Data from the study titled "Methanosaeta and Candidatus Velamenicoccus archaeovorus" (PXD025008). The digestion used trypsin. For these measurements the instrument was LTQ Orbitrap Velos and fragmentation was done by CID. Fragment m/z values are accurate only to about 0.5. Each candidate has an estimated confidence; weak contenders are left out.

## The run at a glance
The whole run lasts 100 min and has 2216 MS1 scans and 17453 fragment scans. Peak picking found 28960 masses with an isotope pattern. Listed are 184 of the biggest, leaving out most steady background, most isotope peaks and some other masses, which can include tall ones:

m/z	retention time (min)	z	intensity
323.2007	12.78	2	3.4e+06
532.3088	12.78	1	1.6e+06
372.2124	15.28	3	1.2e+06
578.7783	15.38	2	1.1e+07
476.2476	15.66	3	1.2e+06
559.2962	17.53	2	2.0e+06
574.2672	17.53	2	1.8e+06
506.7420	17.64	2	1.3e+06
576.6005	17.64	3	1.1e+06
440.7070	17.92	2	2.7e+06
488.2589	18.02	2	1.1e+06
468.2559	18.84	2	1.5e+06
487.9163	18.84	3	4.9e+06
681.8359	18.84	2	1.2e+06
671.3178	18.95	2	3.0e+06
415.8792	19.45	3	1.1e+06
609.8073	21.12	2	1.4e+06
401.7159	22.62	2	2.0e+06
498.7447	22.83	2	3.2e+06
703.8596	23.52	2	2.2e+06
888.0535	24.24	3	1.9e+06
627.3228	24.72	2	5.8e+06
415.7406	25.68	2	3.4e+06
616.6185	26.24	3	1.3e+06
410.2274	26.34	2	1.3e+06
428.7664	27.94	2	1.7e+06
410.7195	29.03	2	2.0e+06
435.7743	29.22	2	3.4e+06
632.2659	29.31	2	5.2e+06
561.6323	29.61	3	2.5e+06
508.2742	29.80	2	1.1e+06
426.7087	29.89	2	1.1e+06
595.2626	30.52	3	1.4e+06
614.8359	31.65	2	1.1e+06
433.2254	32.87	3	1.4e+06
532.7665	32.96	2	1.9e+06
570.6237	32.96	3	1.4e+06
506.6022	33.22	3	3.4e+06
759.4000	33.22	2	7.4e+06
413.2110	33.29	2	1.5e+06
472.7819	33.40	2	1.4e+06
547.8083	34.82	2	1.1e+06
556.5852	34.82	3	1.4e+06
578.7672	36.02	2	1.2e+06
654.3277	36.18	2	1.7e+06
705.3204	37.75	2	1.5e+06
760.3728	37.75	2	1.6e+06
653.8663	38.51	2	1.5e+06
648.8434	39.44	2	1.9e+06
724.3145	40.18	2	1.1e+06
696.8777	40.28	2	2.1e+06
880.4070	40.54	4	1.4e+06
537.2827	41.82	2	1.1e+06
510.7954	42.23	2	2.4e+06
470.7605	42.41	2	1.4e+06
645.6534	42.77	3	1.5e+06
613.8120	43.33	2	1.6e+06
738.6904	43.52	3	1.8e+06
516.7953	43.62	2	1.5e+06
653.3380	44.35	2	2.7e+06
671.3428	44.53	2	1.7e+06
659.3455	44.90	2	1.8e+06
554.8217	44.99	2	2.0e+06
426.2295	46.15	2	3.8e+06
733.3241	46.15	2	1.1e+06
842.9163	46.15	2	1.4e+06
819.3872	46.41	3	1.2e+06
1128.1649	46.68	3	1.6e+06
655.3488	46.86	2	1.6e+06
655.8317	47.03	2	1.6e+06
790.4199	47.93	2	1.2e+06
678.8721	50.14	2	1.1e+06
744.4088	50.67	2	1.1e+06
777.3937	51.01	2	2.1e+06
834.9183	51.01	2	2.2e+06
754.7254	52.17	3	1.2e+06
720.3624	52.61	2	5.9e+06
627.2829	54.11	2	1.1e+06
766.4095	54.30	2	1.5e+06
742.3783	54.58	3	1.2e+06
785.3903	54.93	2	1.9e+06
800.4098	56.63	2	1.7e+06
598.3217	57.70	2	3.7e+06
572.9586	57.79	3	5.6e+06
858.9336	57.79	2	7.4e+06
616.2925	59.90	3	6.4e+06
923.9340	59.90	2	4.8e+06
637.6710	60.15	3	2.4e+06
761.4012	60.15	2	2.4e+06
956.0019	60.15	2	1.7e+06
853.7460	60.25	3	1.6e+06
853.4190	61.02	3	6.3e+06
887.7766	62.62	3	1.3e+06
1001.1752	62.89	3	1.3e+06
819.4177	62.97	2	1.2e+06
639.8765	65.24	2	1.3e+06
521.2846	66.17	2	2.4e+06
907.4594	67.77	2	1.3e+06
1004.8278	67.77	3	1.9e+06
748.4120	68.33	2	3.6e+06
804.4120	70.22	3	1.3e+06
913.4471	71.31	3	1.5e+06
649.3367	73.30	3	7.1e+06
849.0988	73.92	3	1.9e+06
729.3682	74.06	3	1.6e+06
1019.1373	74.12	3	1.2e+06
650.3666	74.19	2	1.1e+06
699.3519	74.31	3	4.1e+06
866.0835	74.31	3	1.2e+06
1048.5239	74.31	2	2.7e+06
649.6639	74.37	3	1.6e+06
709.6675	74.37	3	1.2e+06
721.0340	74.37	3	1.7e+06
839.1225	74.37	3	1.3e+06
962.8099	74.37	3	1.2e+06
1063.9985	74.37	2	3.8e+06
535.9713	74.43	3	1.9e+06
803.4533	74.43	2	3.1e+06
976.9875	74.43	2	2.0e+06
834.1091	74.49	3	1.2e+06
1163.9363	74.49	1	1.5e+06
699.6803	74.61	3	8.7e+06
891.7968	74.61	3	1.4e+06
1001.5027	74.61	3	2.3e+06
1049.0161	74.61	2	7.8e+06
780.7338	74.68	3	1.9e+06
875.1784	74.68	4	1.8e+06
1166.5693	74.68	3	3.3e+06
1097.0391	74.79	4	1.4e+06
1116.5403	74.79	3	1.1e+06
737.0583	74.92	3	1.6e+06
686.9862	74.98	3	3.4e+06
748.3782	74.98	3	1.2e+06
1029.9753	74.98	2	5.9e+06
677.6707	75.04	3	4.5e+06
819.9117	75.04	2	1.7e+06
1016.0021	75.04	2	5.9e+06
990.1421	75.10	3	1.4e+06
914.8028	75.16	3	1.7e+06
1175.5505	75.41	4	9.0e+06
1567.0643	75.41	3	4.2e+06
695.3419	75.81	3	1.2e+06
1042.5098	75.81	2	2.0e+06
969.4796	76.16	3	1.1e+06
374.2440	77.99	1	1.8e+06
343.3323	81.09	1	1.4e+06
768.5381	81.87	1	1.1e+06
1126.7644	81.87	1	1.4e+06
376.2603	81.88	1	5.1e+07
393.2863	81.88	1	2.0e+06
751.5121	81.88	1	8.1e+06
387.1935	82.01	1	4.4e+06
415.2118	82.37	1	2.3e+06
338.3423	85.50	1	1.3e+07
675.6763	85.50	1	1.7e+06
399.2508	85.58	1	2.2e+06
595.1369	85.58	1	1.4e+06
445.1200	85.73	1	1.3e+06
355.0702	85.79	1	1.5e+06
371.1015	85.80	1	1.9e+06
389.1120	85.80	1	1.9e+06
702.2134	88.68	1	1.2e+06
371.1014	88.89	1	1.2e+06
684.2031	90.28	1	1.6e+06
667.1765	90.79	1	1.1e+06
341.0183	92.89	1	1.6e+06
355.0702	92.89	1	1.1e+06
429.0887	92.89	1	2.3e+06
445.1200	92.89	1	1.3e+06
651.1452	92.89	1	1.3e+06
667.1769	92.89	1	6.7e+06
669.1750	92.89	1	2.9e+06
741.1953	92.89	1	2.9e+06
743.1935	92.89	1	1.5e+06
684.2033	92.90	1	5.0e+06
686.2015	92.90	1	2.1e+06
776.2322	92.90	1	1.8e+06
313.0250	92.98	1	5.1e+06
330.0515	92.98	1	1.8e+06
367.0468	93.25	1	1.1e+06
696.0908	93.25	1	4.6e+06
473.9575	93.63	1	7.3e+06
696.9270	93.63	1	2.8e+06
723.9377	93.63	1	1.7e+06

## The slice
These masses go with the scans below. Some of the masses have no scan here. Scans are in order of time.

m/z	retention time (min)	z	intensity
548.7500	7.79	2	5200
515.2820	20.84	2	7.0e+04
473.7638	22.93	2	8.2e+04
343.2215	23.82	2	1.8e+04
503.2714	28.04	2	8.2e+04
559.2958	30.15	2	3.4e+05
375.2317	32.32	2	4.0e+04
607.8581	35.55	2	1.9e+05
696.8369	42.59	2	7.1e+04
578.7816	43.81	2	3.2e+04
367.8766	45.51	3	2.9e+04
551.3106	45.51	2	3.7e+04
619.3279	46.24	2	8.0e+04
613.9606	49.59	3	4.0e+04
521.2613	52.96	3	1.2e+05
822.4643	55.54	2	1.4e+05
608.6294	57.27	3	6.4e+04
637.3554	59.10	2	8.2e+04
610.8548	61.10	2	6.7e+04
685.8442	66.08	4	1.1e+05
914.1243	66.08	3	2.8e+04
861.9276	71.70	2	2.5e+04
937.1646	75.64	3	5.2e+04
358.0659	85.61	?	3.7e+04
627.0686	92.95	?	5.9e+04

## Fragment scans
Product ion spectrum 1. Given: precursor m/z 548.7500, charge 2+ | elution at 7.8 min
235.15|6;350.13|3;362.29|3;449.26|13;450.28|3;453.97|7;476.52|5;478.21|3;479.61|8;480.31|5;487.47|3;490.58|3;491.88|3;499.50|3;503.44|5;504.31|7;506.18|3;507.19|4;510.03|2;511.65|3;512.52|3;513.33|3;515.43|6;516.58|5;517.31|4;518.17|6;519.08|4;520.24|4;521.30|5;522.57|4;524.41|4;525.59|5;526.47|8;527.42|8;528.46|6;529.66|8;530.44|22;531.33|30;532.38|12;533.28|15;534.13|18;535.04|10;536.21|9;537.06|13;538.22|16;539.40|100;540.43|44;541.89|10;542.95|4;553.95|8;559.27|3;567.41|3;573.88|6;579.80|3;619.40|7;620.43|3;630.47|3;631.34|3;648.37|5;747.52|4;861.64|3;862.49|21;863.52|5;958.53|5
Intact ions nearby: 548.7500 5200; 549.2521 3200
Peak annotations:
| m/z | ion |
|---|---|
| 362.29 | y4 |
| 449.26 | y5 |
| 619.40 | y7 |
| 747.52 | y8 |
| 862.49 | y9 |
| 235.15 | b2 |
| 350.13 | b3 |
| 478.21 | b4 |
| 648.37 | b6 |
| 530.44 | y6-H2O |
| 531.33 | y6-NH3 or b5-H2O |
| 539.40 | precursor-H2O++ |
| 620.43 | y7 isotope |
| 863.52 | y9 isotope |
Potential peptides:
1. SM(ox)DQAVSSGAK - high

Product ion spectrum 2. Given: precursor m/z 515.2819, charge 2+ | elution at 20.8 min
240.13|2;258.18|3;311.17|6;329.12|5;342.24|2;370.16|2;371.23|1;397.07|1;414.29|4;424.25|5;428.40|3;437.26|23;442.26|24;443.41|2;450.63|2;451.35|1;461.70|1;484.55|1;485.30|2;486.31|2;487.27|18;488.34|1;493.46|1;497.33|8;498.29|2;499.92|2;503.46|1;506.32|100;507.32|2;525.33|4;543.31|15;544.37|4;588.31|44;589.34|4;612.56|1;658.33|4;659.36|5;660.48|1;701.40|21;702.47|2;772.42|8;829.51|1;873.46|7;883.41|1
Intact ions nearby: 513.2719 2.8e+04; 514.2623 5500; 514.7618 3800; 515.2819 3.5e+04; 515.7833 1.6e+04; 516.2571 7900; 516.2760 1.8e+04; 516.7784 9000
Peak annotations:
| m/z | ion |
|---|---|
| 487.27 | y4 |
| 588.31 | y5 |
| 701.40 | y6 |
| 772.42 | y7 |
| 873.46 | y8 |
| 437.26 | y8++ |
| 329.12 | b4 |
| 442.26 | b5 |
| 543.31 | b6 |
| 883.41 | b9 |
| 311.17 | b4-H2O |
| 424.25 | b5-H2O |
| 525.33 | b6-H2O |
| 414.29 | a5 |
| 506.32 | precursor-H2O++ |
| 443.41 | b5 isotope |
| 488.34 | y4 isotope |
| 544.37 | b6 isotope |
| 589.34 | y5 isotope |
| 702.47 | y6 isotope |
Potential peptides:
1. GVTALTPNEK - high

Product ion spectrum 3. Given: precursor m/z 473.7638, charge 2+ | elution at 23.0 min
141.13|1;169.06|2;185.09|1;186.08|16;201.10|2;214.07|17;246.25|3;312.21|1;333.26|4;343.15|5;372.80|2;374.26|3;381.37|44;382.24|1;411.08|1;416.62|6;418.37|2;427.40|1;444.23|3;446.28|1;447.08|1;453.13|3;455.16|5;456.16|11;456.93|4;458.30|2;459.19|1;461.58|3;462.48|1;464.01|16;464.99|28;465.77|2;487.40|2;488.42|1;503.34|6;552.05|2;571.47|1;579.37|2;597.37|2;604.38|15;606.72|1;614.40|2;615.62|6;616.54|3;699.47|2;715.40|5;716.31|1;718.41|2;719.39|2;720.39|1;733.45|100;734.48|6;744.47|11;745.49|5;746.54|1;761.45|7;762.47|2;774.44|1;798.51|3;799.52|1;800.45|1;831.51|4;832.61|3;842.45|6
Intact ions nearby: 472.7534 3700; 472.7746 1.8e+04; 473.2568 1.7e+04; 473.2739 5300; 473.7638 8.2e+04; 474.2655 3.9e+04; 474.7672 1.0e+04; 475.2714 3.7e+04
Peak annotations:
| m/z | ion |
|---|---|
| 246.25 | y2 |
| 333.26 | y3 |
| 503.34 | y5 |
| 604.38 | y6 |
| 733.45 | y7 |
| 214.07 | b2 |
| 343.15 | b3 |
| 444.23 | b4 |
| 614.40 | b6 |
| 715.40 | y7-H2O |
| 186.08 | a2 |
| 464.99 | precursor-H2O++ |
| 716.31 | y7-H2O isotope |
| 734.48 | y7 isotope |
Potential peptides:
1. NVETGLSVK - high

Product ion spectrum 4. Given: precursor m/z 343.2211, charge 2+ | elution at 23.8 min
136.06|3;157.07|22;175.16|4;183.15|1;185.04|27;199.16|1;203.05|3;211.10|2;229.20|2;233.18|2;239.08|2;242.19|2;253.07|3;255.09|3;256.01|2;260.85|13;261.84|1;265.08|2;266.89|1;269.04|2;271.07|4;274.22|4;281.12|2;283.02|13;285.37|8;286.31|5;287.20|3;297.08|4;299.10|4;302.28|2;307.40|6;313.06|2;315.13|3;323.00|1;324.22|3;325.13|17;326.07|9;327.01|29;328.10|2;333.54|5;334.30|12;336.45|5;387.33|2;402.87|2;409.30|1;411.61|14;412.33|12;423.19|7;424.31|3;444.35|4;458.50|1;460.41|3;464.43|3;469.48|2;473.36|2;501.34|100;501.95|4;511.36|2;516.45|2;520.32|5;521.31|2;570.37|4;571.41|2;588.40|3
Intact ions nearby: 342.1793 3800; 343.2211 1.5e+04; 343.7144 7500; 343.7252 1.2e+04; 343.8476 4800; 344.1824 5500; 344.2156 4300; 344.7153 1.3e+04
Peak annotations:
| m/z | ion |
|---|---|
| 175.16 | y1 |
| 274.22 | y2 |
| 444.35 | y4 |
| 501.34 | y5 |
| 185.04 | b2 |
| 412.33 | b5 |
| 281.12 | b4-H2O |
| 157.07 | a2 or y1-H2O |
| 334.30 | precursor-H2O++ |
Potential peptides:
1. ALGGIVR - fairly high

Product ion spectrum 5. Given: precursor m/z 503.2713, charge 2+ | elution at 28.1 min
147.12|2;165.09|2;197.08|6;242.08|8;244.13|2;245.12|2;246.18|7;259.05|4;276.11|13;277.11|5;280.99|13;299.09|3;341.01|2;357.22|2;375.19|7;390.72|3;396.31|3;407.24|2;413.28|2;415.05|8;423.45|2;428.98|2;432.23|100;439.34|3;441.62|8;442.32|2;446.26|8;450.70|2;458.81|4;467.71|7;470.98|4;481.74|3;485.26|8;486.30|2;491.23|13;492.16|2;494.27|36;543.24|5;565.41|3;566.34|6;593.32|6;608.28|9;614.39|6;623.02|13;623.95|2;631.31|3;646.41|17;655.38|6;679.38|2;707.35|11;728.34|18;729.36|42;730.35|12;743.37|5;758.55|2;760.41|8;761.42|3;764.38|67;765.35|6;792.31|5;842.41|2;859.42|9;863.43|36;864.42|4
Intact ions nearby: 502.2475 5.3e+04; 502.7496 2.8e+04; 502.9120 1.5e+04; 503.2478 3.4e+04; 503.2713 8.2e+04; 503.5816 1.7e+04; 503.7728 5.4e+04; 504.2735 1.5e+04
Peak annotations:
| m/z | ion |
|---|---|
| 147.12 | y1 |
| 246.18 | y2 |
| 375.19 | y3 |
| 446.26 | y4 |
| 593.32 | y5 |
| 707.35 | y6 |
| 764.38 | y7 |
| 863.43 | y8 |
| 432.23 | y8++ |
| 467.71 | y9++ |
| 242.08 | b3 |
| 299.09 | b4 |
| 413.28 | b5 |
| 631.31 | b7 |
| 760.41 | b8 |
| 859.42 | b9 |
| 357.22 | y3-H2O |
| 543.24 | b6-NH3 |
| 743.37 | b8-NH3 |
| 842.41 | b9-NH3 |
| 494.27 | precursor-H2O++ |
| 761.42 | b8 isotope |
| 765.35 | y7 isotope |
| 864.42 | y8 isotope |
Potential peptides:
1. AAVGNFAEVK - high

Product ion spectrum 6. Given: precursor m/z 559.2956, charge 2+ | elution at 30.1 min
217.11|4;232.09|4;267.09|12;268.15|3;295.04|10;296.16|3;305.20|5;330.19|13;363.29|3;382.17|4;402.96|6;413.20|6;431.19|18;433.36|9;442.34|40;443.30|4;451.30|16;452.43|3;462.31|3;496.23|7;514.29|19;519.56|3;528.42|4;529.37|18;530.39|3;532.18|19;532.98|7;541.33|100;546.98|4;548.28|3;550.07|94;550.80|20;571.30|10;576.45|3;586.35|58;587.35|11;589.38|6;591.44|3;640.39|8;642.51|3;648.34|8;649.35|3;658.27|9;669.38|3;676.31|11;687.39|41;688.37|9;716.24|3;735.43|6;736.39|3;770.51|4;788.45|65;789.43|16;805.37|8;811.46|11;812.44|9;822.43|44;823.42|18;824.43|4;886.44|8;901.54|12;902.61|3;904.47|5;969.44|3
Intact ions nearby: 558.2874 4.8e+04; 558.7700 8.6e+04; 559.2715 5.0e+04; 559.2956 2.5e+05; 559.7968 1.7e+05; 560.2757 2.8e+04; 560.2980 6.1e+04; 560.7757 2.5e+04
Peak annotations:
| m/z | ion |
|---|---|
| 232.09 | y2 |
| 442.34 | y4 |
| 529.37 | y5 |
| 586.35 | y6 |
| 687.39 | y7 |
| 788.45 | y8 |
| 901.54 | y9 |
| 451.30 | y9++ |
| 217.11 | b2 |
| 330.19 | b3 |
| 431.19 | b4 |
| 532.18 | b5 |
| 589.38 | b6 |
| 676.31 | b7 |
| 886.44 | b9 |
| 669.38 | y7-H2O |
| 770.51 | y8-H2O |
| 413.20 | b4-H2O |
| 514.29 | b5-H2O |
| 571.30 | b6-H2O |
| 658.27 | b7-H2O |
| 648.34 | a7 |
| 550.07 | precursor-H2O++ |
| 443.30 | y4 isotope |
| 530.39 | y5 isotope |
| 532.98 | b5 isotope |
| 587.35 | y6 isotope |
| 688.37 | y7 isotope |
| 789.43 | y8 isotope |
| 902.61 | y9 isotope |
Potential peptides:
1. TDITTGSPIGR - high

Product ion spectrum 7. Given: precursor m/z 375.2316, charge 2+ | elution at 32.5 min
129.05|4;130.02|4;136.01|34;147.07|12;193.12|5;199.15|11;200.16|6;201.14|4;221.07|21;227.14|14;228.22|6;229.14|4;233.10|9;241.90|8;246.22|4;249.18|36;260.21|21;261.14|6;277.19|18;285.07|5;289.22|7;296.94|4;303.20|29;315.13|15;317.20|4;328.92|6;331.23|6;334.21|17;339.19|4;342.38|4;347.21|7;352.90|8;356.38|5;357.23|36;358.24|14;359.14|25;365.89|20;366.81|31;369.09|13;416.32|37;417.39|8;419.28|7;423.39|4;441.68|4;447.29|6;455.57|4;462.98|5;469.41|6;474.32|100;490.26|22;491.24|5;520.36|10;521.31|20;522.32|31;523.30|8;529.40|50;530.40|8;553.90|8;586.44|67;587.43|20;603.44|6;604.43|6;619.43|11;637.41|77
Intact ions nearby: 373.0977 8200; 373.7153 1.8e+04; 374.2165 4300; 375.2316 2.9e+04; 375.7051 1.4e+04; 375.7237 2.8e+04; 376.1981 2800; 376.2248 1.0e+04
Peak annotations:
| m/z | ion |
|---|---|
| 147.07 | y1 |
| 246.22 | y2 |
| 303.20 | y3 |
| 416.32 | y4 |
| 529.40 | y5 |
| 586.44 | y6 |
| 221.07 | b2 |
| 334.21 | b3 |
| 447.29 | b4 |
| 603.44 | b6 |
| 193.12 | a2 |
| 419.28 | a4 |
| 417.39 | y4 isotope |
| 530.40 | y5 isotope |
| 587.43 | y6 isotope |
Potential peptides:
1. YGLIGVK - high

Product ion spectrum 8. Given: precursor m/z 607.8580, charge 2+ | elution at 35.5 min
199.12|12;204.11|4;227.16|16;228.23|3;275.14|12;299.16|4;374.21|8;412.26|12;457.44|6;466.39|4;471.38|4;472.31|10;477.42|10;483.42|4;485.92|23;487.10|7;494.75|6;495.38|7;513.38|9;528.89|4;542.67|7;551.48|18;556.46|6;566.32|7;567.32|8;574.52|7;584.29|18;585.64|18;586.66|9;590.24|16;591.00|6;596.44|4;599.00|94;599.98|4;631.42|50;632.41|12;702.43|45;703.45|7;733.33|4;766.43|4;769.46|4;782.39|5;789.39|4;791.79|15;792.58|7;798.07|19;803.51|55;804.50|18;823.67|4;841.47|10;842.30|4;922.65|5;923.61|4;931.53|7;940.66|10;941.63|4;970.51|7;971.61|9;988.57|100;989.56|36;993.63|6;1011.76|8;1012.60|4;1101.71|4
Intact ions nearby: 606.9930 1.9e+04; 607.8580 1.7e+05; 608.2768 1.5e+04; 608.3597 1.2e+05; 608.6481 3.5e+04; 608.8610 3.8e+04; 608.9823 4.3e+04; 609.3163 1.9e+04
Peak annotations:
| m/z | ion |
|---|---|
| 204.11 | y2 |
| 275.14 | y3 |
| 374.21 | y4 |
| 631.42 | y7 |
| 702.43 | y8 |
| 803.51 | y9 |
| 931.53 | y10 |
| 466.39 | y10++ |
| 988.57 | y11 |
| 494.75 | y11++ |
| 1101.71 | y12 |
| 551.48 | y12++ |
| 227.16 | b2 |
| 412.26 | b4 |
| 513.38 | b5 |
| 584.29 | b6 |
| 841.47 | b9 |
| 940.66 | b10 |
| 970.51 | y11-H2O |
| 971.61 | y11-NH3 |
| 485.92 | y11-H2O++ |
| 495.38 | b5-H2O |
| 566.32 | b6-H2O |
| 567.32 | b6-NH3 |
| 922.65 | b10-H2O |
| 993.63 | b11-H2O |
| 199.12 | a2 |
| 599.00 | precursor-H2O++ |
| 632.41 | y7 isotope |
| 703.45 | y8 isotope |
| 804.50 | y9 isotope |
| 842.30 | b9 isotope |
| 941.63 | b10 isotope |
| 989.56 | y11 isotope |
Potential peptides:
1. ILGQTAGSLVAGK - high

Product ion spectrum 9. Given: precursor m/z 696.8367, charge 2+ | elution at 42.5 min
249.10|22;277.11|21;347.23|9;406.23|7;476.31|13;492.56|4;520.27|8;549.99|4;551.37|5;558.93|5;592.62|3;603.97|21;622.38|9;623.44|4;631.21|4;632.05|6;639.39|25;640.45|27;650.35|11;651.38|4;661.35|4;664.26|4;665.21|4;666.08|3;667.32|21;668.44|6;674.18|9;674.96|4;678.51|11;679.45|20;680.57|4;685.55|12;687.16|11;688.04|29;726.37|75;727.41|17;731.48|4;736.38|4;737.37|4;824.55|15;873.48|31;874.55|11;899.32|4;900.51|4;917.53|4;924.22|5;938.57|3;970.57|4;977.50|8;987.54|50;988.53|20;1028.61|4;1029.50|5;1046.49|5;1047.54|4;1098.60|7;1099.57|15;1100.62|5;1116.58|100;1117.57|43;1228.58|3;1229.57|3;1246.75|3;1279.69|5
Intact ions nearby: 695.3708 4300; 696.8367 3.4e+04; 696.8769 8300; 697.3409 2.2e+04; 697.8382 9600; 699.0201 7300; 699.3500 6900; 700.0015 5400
Peak annotations:
| m/z | ion |
|---|---|
| 347.23 | y3 |
| 476.31 | y4 |
| 639.39 | y5 |
| 726.37 | y6 |
| 873.48 | y7 |
| 987.54 | y8 |
| 1116.58 | y9 |
| 558.93 | y9++ |
| 1279.69 | y10 |
| 640.45 | y10++ |
| 277.11 | b2 |
| 406.23 | b3 |
| 520.27 | b4 |
| 667.32 | b5 |
| 917.53 | b7 |
| 1046.49 | b8 |
| 1246.75 | b10 |
| 622.38 | y5-NH3 |
| 970.57 | y8-NH3 |
| 1098.60 | y9-H2O |
| 1099.57 | y9-NH3 |
| 650.35 | b5-NH3 |
| 736.38 | b6-H2O |
| 737.37 | b6-NH3 |
| 1028.61 | b8-H2O |
| 1029.50 | b8-NH3 |
| 1228.58 | b10-H2O |
| 1229.57 | b10-NH3 |
| 249.10 | a2 |
| 688.04 | precursor-H2O++ |
| 623.44 | y5-NH3 isotope |
| 651.38 | b5-NH3 isotope |
| 668.44 | b5 isotope |
| 727.41 | y6 isotope |
| 874.55 | y7 isotope |
| 988.53 | y8 isotope |
| 1047.54 | b8 isotope |
| 1100.62 | y9-NH3 isotope |
| 1117.57 | y9 isotope |
Potential peptides:
1. LYENFSYETVK - high

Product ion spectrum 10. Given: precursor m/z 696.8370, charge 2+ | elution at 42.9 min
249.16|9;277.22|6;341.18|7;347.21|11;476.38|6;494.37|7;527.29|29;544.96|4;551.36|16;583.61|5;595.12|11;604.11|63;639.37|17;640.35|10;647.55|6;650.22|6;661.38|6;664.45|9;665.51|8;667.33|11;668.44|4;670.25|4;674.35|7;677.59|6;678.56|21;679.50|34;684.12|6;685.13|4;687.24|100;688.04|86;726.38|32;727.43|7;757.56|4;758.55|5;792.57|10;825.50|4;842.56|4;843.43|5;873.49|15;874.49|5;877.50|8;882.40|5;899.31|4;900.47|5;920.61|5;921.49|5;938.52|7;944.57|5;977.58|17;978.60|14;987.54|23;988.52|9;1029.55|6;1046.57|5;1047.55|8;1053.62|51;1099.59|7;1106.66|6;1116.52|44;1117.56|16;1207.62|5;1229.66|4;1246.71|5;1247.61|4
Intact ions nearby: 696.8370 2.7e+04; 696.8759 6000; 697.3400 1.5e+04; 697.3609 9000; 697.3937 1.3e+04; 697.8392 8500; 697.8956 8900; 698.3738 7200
The same precursor as scan 9 and at about the same time. Shared peaks include scan 9's b10, y3, y4, y5, y6, y7, y8 and y9.
Peak annotations:
| m/z | ion |
|---|---|
| 347.21 | y3 |
| 476.38 | y4 |
| 639.37 | y5 |
| 726.38 | y6 |
| 873.49 | y7 |
| 987.54 | y8 |
| 494.37 | y8++ |
| 1116.52 | y9 |
| 277.22 | b2 |
| 667.33 | b5 |
| 1046.57 | b8 |
| 1246.71 | b10 |
| 1099.59 | y9-NH3 |
| 650.22 | b5-NH3 |
| 900.47 | b7-NH3 |
| 1029.55 | b8-NH3 |
| 1229.66 | b10-NH3 |
| 249.16 | a2 |
| 668.44 | b5 isotope |
| 727.43 | y6 isotope |
| 874.49 | y7 isotope |
| 988.52 | y8 isotope |
| 1117.56 | y9 isotope |
| 1247.61 | b10 isotope |
Potential peptides:
1. LYENFSYETVK - high

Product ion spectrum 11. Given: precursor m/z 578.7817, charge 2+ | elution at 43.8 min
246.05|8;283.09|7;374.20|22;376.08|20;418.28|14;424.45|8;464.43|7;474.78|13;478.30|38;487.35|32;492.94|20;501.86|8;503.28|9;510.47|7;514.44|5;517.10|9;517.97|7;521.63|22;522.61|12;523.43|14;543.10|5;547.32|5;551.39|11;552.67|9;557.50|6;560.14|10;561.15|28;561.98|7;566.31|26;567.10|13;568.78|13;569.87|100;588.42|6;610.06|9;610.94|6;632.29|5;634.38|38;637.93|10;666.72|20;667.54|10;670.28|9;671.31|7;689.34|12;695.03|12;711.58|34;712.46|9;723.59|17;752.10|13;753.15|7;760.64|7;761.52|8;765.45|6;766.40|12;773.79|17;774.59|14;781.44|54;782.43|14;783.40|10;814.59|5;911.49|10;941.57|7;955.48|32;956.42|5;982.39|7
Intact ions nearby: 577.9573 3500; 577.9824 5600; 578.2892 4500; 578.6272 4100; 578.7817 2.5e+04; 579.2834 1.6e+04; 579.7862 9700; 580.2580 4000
Peak annotations:
| m/z | ion |
|---|---|
| 246.05 | y2 |
| 374.20 | y3 |
| 487.35 | y4 |
| 634.38 | y5 |
| 781.44 | y6 |
| 955.48 | y7 |
| 478.30 | y7++ |
| 376.08 | b3 |
| 670.28 | b5 |
| 911.49 | b7 |
| 982.39 | b8 |
| 765.45 | b6-H2O |
| 766.40 | b6-NH3 |
| 569.87 | precursor-H2O++ |
| 782.43 | y6 isotope |
| 956.42 | y7 isotope |
Potential peptides:
1. NSC(pam)FFLQAR - high

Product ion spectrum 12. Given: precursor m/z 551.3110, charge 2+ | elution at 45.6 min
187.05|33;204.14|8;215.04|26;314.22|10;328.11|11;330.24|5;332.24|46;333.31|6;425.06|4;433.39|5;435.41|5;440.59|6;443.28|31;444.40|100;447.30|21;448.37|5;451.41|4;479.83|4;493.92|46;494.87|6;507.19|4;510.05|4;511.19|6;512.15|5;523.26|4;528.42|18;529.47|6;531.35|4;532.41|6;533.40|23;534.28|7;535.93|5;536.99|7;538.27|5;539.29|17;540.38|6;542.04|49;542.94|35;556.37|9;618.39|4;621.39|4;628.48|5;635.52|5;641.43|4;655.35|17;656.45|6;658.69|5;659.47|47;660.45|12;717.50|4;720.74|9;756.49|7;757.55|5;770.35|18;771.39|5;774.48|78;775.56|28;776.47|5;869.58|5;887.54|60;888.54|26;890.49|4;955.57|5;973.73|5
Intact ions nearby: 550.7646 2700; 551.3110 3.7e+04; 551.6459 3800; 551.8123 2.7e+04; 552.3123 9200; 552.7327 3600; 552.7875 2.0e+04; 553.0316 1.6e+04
Peak annotations:
| m/z | ion |
|---|---|
| 204.14 | y2 |
| 332.24 | y3 |
| 447.30 | y4 |
| 659.47 | y6 |
| 330.24 | y6++ |
| 774.48 | y7 |
| 887.54 | y8 |
| 444.40 | y8++ |
| 493.92 | y9++ |
| 215.04 | b2 |
| 328.11 | b3 |
| 443.28 | b4 |
| 556.37 | b5 |
| 655.35 | b6 |
| 770.35 | b7 |
| 955.57 | b9 |
| 314.22 | y3-H2O |
| 641.43 | y6-H2O |
| 756.49 | y7-H2O |
| 869.58 | y8-H2O |
| 538.27 | b5-H2O |
| 539.29 | b5-NH3 |
| 187.05 | a2 |
| 542.04 | precursor-H2O++ |
| 448.37 | y4 isotope |
| 540.38 | b5-NH3 isotope |
| 656.45 | b6 isotope |
| 660.45 | y6 isotope |
| 771.39 | b7 isotope |
| 775.56 | y7 isotope |
| 888.54 | y8 isotope |
Potential peptides:
1. DVLDLVDKGK - high

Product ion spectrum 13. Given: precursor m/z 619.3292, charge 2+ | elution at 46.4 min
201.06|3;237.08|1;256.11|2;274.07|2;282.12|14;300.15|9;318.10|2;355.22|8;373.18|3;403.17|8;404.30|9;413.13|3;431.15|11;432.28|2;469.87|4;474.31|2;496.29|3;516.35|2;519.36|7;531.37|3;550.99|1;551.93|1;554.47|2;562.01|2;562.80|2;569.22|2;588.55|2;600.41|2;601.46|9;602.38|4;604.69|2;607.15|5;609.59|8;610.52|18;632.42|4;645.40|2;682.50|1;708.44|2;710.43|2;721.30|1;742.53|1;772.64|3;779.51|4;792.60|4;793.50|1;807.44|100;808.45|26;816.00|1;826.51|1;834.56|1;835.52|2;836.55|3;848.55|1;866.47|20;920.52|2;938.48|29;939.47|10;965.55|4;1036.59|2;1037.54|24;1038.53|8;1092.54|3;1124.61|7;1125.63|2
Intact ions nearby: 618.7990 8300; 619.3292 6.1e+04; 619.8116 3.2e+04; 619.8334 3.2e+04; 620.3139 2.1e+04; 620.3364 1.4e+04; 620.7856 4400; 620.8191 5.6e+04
Peak annotations:
| m/z | ion |
|---|---|
| 496.29 | y4 |
| 710.43 | y6 |
| 807.44 | y7 |
| 404.30 | y7++ |
| 938.48 | y8 |
| 469.87 | y8++ |
| 1037.54 | y9 |
| 519.36 | y9++ |
| 1124.61 | y10 |
| 201.06 | b2 |
| 300.15 | b3 |
| 431.15 | b4 |
| 920.52 | y8-H2O |
| 282.12 | b3-H2O |
| 413.13 | b4-H2O |
| 403.17 | a4 |
| 610.52 | precursor-H2O++ |
| 432.28 | b4 isotope |
| 808.45 | y7 isotope |
| 939.47 | y8 isotope |
| 1038.53 | y9 isotope |
| 1125.63 | y10 isotope |
Potential peptides:
1. ISVMPTIYGEK - high

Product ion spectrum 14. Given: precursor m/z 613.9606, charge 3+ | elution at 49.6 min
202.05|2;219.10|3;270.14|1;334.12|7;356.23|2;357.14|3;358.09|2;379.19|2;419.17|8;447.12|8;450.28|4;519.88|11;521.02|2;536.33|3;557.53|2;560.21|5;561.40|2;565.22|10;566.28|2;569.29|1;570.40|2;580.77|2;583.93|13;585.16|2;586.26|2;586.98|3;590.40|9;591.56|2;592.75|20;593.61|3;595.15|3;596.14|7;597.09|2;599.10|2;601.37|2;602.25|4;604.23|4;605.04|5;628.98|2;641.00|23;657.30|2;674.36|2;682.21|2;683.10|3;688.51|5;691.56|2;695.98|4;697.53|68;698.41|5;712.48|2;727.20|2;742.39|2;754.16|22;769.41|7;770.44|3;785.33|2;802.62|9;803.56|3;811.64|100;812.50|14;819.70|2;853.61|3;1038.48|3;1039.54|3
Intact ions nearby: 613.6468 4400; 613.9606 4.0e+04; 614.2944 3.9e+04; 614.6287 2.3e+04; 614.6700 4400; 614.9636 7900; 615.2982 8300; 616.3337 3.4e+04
Peak annotations:
| m/z | ion |
|---|---|
| 565.22 | y5 |
| 769.41 | y7 |
| 1038.48 | y10 |
| 519.88 | y10++ |
| 583.93 | y11++ |
| 641.00 | y12++ |
| 697.53 | y13++ |
| 754.16 | y14++ |
| 811.64 | y15++ |
| 590.40 | y16+++ |
| 219.10 | b2 |
| 334.12 | b3 |
| 447.12 | b4 |
| 560.21 | b5 |
| 674.36 | b6 |
| 536.33 | b10++ |
| 695.98 | b13++ |
| 802.62 | y15-H2O++ or b7 |
| 561.40 | b5 isotope |
| 566.28 | y5 isotope |
| 770.44 | y7 isotope |
Potential peptides:
1. AM(ox)DILNKPGDGFDAFGR - high

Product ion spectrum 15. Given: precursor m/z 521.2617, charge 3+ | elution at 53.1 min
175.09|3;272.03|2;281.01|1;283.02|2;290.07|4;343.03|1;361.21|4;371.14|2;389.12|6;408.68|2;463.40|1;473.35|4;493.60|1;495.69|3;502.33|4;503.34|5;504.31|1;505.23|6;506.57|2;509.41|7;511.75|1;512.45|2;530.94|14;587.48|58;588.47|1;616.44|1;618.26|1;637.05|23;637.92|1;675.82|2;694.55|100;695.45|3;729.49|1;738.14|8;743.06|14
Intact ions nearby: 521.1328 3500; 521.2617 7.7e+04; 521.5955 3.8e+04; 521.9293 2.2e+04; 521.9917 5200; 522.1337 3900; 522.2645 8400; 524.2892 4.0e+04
Peak annotations:
| m/z | ion |
|---|---|
| 408.68 | y7++ |
| 473.35 | y8++ |
| 530.94 | y9++ |
| 587.48 | y10++ |
| 637.05 | y11++ |
| 738.14 | y13++ |
| 290.07 | b3 |
| 389.12 | b4 |
| 502.33 | b5 |
| 272.03 | b3-H2O |
| 694.55 | y12++ or b13++ |
Potential peptides:
1. SSDVIDEAEEAIKR - high

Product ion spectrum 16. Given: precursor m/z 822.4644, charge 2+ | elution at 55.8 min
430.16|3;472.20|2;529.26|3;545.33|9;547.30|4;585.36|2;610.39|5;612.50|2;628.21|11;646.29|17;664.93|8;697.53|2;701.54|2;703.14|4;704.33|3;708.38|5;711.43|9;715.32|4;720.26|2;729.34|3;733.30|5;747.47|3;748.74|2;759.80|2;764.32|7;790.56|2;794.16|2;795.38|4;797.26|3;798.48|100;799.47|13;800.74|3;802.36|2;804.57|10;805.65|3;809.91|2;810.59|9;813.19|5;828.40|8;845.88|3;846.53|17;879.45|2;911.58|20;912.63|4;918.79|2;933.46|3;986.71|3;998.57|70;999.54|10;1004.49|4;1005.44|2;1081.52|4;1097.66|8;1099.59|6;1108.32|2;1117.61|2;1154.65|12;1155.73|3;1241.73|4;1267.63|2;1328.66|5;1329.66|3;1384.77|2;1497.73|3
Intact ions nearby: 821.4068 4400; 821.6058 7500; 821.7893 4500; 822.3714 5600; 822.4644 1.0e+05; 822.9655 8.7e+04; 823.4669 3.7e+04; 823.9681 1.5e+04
Peak annotations: no ion series assigned
Potential peptides: not identified

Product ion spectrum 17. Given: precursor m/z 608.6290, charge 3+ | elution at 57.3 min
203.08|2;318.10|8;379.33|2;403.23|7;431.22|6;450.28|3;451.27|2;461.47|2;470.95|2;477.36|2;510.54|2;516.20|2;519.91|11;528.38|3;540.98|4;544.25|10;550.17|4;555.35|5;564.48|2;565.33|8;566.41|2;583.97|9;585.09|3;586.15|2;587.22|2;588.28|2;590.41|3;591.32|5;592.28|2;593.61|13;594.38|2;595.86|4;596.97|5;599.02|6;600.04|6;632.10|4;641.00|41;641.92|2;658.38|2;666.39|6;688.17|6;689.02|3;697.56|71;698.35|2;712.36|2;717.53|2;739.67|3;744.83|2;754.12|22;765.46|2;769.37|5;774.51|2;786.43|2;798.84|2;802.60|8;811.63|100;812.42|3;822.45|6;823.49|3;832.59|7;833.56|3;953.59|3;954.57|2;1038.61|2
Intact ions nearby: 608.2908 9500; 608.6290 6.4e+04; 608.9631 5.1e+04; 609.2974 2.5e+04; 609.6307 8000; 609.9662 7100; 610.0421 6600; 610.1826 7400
Relative to scan 14, this peptide measures about 15.99 Da lighter. Shared peaks include scan 14's y5, y10++, y11++, y12++, y13++, y14++ and y15++. Shifted by that mass: scan 14's b2 to 203.08, b3 to 318.10, b4 to 431.22, b5 to 544.25, b6 to 658.38.
Peak annotations:
| m/z | ion |
|---|---|
| 379.33 | y3 |
| 450.28 | y4 |
| 565.33 | y5 |
| 712.36 | y6 |
| 519.91 | y10++ |
| 583.97 | y11++ |
| 641.00 | y12++ |
| 697.56 | y13++ |
| 754.12 | y14++ |
| 811.63 | y15++ |
| 203.08 | b2 |
| 318.10 | b3 |
| 431.22 | b4 |
| 544.25 | b5 |
| 658.38 | b6 |
| 786.43 | b7 |
| 528.38 | b10++ |
| 403.23 | a4 |
| 566.41 | y5 isotope |
Potential peptides:
1. AMDILNKPGDGFDAFGR - high

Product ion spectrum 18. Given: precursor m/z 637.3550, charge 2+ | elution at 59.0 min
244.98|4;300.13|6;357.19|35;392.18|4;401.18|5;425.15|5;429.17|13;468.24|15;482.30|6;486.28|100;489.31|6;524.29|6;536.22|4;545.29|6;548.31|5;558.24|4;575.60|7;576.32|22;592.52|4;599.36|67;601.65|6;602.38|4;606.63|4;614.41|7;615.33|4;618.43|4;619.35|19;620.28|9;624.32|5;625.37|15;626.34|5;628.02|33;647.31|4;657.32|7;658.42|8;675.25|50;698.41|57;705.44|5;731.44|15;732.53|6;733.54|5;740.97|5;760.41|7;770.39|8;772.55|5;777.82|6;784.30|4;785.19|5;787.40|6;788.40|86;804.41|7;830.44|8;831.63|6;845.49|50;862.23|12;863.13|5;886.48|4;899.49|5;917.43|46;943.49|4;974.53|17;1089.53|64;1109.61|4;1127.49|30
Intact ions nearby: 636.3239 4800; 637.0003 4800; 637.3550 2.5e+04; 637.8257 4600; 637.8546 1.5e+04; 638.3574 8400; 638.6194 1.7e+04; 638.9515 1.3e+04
Peak annotations:
| m/z | ion |
|---|---|
| 357.19 | y3 |
| 486.28 | y4 |
| 599.36 | y5 |
| 698.41 | y6 |
| 845.49 | y7 |
| 974.53 | y8 |
| 1089.53 | y9 |
| 545.29 | y9++ |
| 300.13 | b3 |
| 429.17 | b4 |
| 576.32 | b5 |
| 675.25 | b6 |
| 788.40 | b7 |
| 917.43 | b8 |
| 1127.49 | b10 |
| 468.24 | y4-H2O |
| 558.24 | b5-H2O |
| 657.32 | b6-H2O |
| 770.39 | b7-H2O |
| 899.49 | b8-H2O |
| 1109.61 | b10-H2O |
| 401.18 | a4 |
| 647.31 | a6 |
| 760.41 | a7 |
| 628.02 | precursor-H2O++ |
Potential peptides:
1. ALDEFVIEPIK - high

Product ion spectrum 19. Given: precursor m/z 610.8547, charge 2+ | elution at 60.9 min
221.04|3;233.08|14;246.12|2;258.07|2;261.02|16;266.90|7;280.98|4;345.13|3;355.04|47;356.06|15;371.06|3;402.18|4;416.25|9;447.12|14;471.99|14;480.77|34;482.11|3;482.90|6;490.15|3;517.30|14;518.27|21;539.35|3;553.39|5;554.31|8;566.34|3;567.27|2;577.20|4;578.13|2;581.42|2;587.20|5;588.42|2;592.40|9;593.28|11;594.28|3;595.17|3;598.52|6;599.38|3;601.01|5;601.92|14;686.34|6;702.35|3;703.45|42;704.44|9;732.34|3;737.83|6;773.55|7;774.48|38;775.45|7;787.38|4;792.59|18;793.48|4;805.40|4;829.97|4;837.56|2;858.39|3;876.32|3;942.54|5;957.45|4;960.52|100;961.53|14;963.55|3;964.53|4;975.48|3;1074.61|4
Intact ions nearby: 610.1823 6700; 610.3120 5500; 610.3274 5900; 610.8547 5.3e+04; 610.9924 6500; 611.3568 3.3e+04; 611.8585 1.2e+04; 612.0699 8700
Peak annotations:
| m/z | ion |
|---|---|
| 246.12 | y2 |
| 345.13 | y3 |
| 416.25 | y4 |
| 517.30 | y5 |
| 703.45 | y7 |
| 774.48 | y8 |
| 960.52 | y9 |
| 480.77 | y9++ |
| 554.31 | y10++ |
| 261.02 | b2 |
| 447.12 | b3 |
| 518.27 | b4 |
| 805.40 | b7 |
| 975.48 | b9 |
| 1074.61 | b10 |
| 942.54 | y9-H2O |
| 471.99 | y9-H2O++ |
| 587.20 | b5-H2O |
| 787.38 | b7-H2O |
| 858.39 | b8-H2O |
| 957.45 | b9-H2O |
| 233.08 | a2 |
| 601.92 | precursor-H2O++ |
| 775.45 | y8 isotope |
| 961.53 | y9 isotope |
Potential peptides:
1. LFWASVTAVVK - high

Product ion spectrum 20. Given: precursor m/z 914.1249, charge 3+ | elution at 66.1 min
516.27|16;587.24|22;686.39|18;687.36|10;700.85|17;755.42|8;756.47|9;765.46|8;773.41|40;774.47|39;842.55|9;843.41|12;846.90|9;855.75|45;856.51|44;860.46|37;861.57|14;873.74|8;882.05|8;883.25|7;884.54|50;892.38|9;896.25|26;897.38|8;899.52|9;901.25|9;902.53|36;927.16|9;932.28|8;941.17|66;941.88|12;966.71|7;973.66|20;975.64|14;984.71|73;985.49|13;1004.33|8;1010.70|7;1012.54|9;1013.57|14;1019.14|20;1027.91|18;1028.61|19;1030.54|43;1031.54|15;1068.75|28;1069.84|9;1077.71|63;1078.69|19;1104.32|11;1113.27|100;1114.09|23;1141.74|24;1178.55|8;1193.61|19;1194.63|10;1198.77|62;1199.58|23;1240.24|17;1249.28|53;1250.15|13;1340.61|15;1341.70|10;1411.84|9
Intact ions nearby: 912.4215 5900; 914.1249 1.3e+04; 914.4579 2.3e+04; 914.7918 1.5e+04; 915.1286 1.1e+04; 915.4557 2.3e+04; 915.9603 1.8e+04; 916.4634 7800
Peak annotations:
| m/z | ion |
|---|---|
| 516.27 | y5 |
| 587.24 | y6 |
| 686.39 | y7 |
| 773.41 | y8 |
| 860.46 | y9 |
| 973.66 | y10 |
| 1030.54 | y11 |
| 1193.61 | y12 |
| 1340.61 | y13 |
| 1411.84 | y14 |
| 700.85 | b13++ |
| 855.75 | b15++ |
| 884.54 | b16++ |
| 941.17 | b17++ |
| 984.71 | b18++ |
| 1027.91 | b19++ |
| 1077.71 | b20++ |
| 1113.27 | b21++ |
| 1141.74 | b22++ |
| 1198.77 | b23++ |
| 1249.28 | b24++ |
| 755.42 | y8-H2O |
| 843.41 | y9-NH3 |
| 1012.54 | y11-H2O |
| 1013.57 | y11-NH3 |
| 765.46 | b14-H2O++ |
| 846.90 | b15-H2O++ |
| 975.64 | b18-H2O++ |
| 1019.14 | b19-H2O++ |
| 1240.24 | b24-H2O++ |
| 687.36 | y7 isotope |
| 861.57 | y9 isotope |
| 1031.54 | y11 isotope |
| 1194.63 | y12 isotope |
| 1341.70 | y13 isotope |
Potential peptides:
1. NIDKDHSGVYSLAFYGLSSVAGNTPK - high

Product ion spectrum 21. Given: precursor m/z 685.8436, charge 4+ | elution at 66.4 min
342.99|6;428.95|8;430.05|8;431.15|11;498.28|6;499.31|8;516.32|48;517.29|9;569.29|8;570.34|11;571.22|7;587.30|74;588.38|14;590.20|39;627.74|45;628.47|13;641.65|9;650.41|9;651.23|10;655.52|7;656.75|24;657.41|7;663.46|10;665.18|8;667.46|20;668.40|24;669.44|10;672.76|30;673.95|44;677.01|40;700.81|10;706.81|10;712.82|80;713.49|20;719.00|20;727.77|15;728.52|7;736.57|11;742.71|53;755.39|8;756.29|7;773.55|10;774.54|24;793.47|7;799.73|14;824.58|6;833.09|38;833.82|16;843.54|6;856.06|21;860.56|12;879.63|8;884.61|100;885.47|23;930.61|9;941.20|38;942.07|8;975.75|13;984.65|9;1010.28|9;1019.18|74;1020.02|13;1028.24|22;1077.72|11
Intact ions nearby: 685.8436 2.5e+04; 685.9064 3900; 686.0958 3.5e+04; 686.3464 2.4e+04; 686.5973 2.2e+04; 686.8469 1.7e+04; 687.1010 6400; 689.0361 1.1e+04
Same neutral mass as scan 20, in a different charge state and at about the same time. The peaks in common include scan 20's b17++, b18++, b19++, b20++, y5, y6, y8 and y9.
Peak annotations:
| m/z | ion |
|---|---|
| 516.32 | y5 |
| 587.30 | y6 |
| 773.55 | y8 |
| 860.56 | y9 |
| 706.81 | y14++ |
| 342.99 | b3 |
| 700.81 | b13++ |
| 774.54 | b14++ |
| 856.06 | b15++ |
| 884.61 | b16++ |
| 590.20 | b16+++ |
| 941.20 | b17++ |
| 627.74 | b17+++ |
| 984.65 | b18++ |
| 1028.24 | b19++ |
| 1077.72 | b20++ |
| 742.71 | b21+++ |
| 498.28 | y5-H2O |
| 499.31 | y5-NH3 |
| 570.34 | y6-NH3 |
| 668.40 | y7-H2O |
| 755.39 | y8-H2O |
| 843.54 | y9-NH3 |
| 1019.18 | b19-H2O++ |
| 719.00 | b20+++ or y21+++ |
| 517.29 | y5 isotope |
| 588.38 | y6 isotope |
| 669.44 | y7-H2O isotope |
Potential peptides:
1. NIDKDHSGVYSLAFYGLSSVAGNTPK - high

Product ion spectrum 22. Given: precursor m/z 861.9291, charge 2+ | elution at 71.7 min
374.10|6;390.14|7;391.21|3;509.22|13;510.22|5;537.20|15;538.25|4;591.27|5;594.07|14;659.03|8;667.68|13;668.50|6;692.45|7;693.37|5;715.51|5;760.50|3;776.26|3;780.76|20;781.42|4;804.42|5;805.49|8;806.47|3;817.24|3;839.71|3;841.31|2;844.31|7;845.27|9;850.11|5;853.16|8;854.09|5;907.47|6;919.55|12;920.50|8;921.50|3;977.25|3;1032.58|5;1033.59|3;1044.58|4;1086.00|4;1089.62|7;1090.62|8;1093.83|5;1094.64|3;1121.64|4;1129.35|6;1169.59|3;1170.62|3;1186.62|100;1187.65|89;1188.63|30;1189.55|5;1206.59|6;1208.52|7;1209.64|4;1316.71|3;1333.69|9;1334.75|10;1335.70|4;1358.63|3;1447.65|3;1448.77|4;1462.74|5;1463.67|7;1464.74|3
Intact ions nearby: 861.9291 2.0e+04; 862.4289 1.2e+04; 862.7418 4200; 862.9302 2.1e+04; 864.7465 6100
Peak annotations:
| m/z | ion |
|---|---|
| 591.27 | y4 |
| 692.45 | y5 |
| 805.49 | y6 |
| 919.55 | y7 |
| 1032.58 | y8 |
| 1089.62 | y9 |
| 1186.62 | y10 |
| 594.07 | y10++ |
| 1333.69 | y11 |
| 667.68 | y11++ |
| 1462.74 | y12 |
| 780.76 | y13++ |
| 390.14 | b3 |
| 537.20 | b4 |
| 804.42 | b7 |
| 1447.65 | b12 |
| 1169.59 | y10-NH3 |
| 1316.71 | y11-NH3 |
| 509.22 | a4 |
| 853.16 | precursor-H2O++ |
| 391.21 | b3 isotope |
| 538.25 | b4 isotope |
| 806.47 | y6 isotope |
| 920.50 | y7 isotope |
| 1033.59 | y8 isotope |
| 1187.65 | y10 isotope |
| 1334.75 | y11 isotope |
Potential peptides:
1. YPEFPGLNLTWETR - high

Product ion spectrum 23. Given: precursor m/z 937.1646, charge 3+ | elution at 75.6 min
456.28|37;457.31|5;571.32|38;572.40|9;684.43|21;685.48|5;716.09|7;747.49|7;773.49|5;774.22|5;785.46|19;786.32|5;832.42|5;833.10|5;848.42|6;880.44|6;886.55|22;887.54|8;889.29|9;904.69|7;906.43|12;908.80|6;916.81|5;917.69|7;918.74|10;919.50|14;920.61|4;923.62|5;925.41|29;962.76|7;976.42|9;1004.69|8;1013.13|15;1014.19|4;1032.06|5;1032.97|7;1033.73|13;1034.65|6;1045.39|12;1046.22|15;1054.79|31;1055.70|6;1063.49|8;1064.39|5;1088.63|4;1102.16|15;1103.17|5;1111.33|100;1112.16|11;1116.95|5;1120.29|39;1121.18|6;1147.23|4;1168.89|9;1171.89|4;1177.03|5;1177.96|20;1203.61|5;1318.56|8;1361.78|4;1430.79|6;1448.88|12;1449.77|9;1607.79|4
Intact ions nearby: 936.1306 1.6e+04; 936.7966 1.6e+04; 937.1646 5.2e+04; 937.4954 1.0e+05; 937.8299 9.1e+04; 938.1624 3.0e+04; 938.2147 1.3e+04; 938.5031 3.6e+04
Peak annotations:
| m/z | ion |
|---|---|
| 456.28 | y4 |
| 571.32 | y5 |
| 684.43 | y6 |
| 785.46 | y7 |
| 886.55 | y8 |
| 1033.73 | y9 |
| 1203.61 | y11 |
| 917.69 | y18++ |
| 1032.06 | y20++ |
| 1088.63 | y21++ |
| 747.49 | b7 |
| 848.42 | b8 |
| 976.42 | b9 |
| 1448.88 | b14 |
| 832.42 | b17++ |
| 889.29 | b18++ |
| 1013.13 | b20++ |
| 1120.29 | b22++ |
| 1177.96 | b23++ |
| 1318.56 | b26++ |
| 1430.79 | b14-H2O |
| 1054.79 | b21-H2O++ |
| 1111.33 | b22-H2O++ |
| 1168.89 | b23-H2O++ |
| 457.31 | y4 isotope |
| 572.40 | y5 isotope |
| 685.48 | y6 isotope |
| 786.32 | y7 isotope |
| 887.54 | y8 isotope |
| 1034.65 | y9 isotope |
| 1449.77 | b14 isotope |
Potential peptides:
1. STLFNALTQSGQTVSAGLFTTLDPLAR - high

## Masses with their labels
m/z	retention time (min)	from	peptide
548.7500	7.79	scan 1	SM(ox)DQAVSSGAK
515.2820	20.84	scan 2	GVTALTPNEK
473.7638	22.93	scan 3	NVETGLSVK
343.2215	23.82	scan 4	ALGGIVR
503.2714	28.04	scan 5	AAVGNFAEVK
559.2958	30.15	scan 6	TDITTGSPIGR
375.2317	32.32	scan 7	YGLIGVK
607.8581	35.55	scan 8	ILGQTAGSLVAGK
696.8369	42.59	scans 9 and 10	LYENFSYETVK
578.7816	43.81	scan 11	NSC(pam)FFLQAR
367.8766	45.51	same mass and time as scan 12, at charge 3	DVLDLVDKGK
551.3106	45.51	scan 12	DVLDLVDKGK
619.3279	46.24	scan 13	ISVMPTIYGEK
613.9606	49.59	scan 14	AM(ox)DILNKPGDGFDAFGR
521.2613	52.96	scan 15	SSDVIDEAEEAIKR
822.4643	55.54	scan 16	not assigned
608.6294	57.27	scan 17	AMDILNKPGDGFDAFGR
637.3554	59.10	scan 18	ALDEFVIEPIK
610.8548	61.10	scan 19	LFWASVTAVVK
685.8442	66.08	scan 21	NIDKDHSGVYSLAFYGLSSVAGNTPK
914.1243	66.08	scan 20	NIDKDHSGVYSLAFYGLSSVAGNTPK
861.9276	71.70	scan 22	YPEFPGLNLTWETR
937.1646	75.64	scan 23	STLFNALTQSGQTVSAGLFTTLDPLAR
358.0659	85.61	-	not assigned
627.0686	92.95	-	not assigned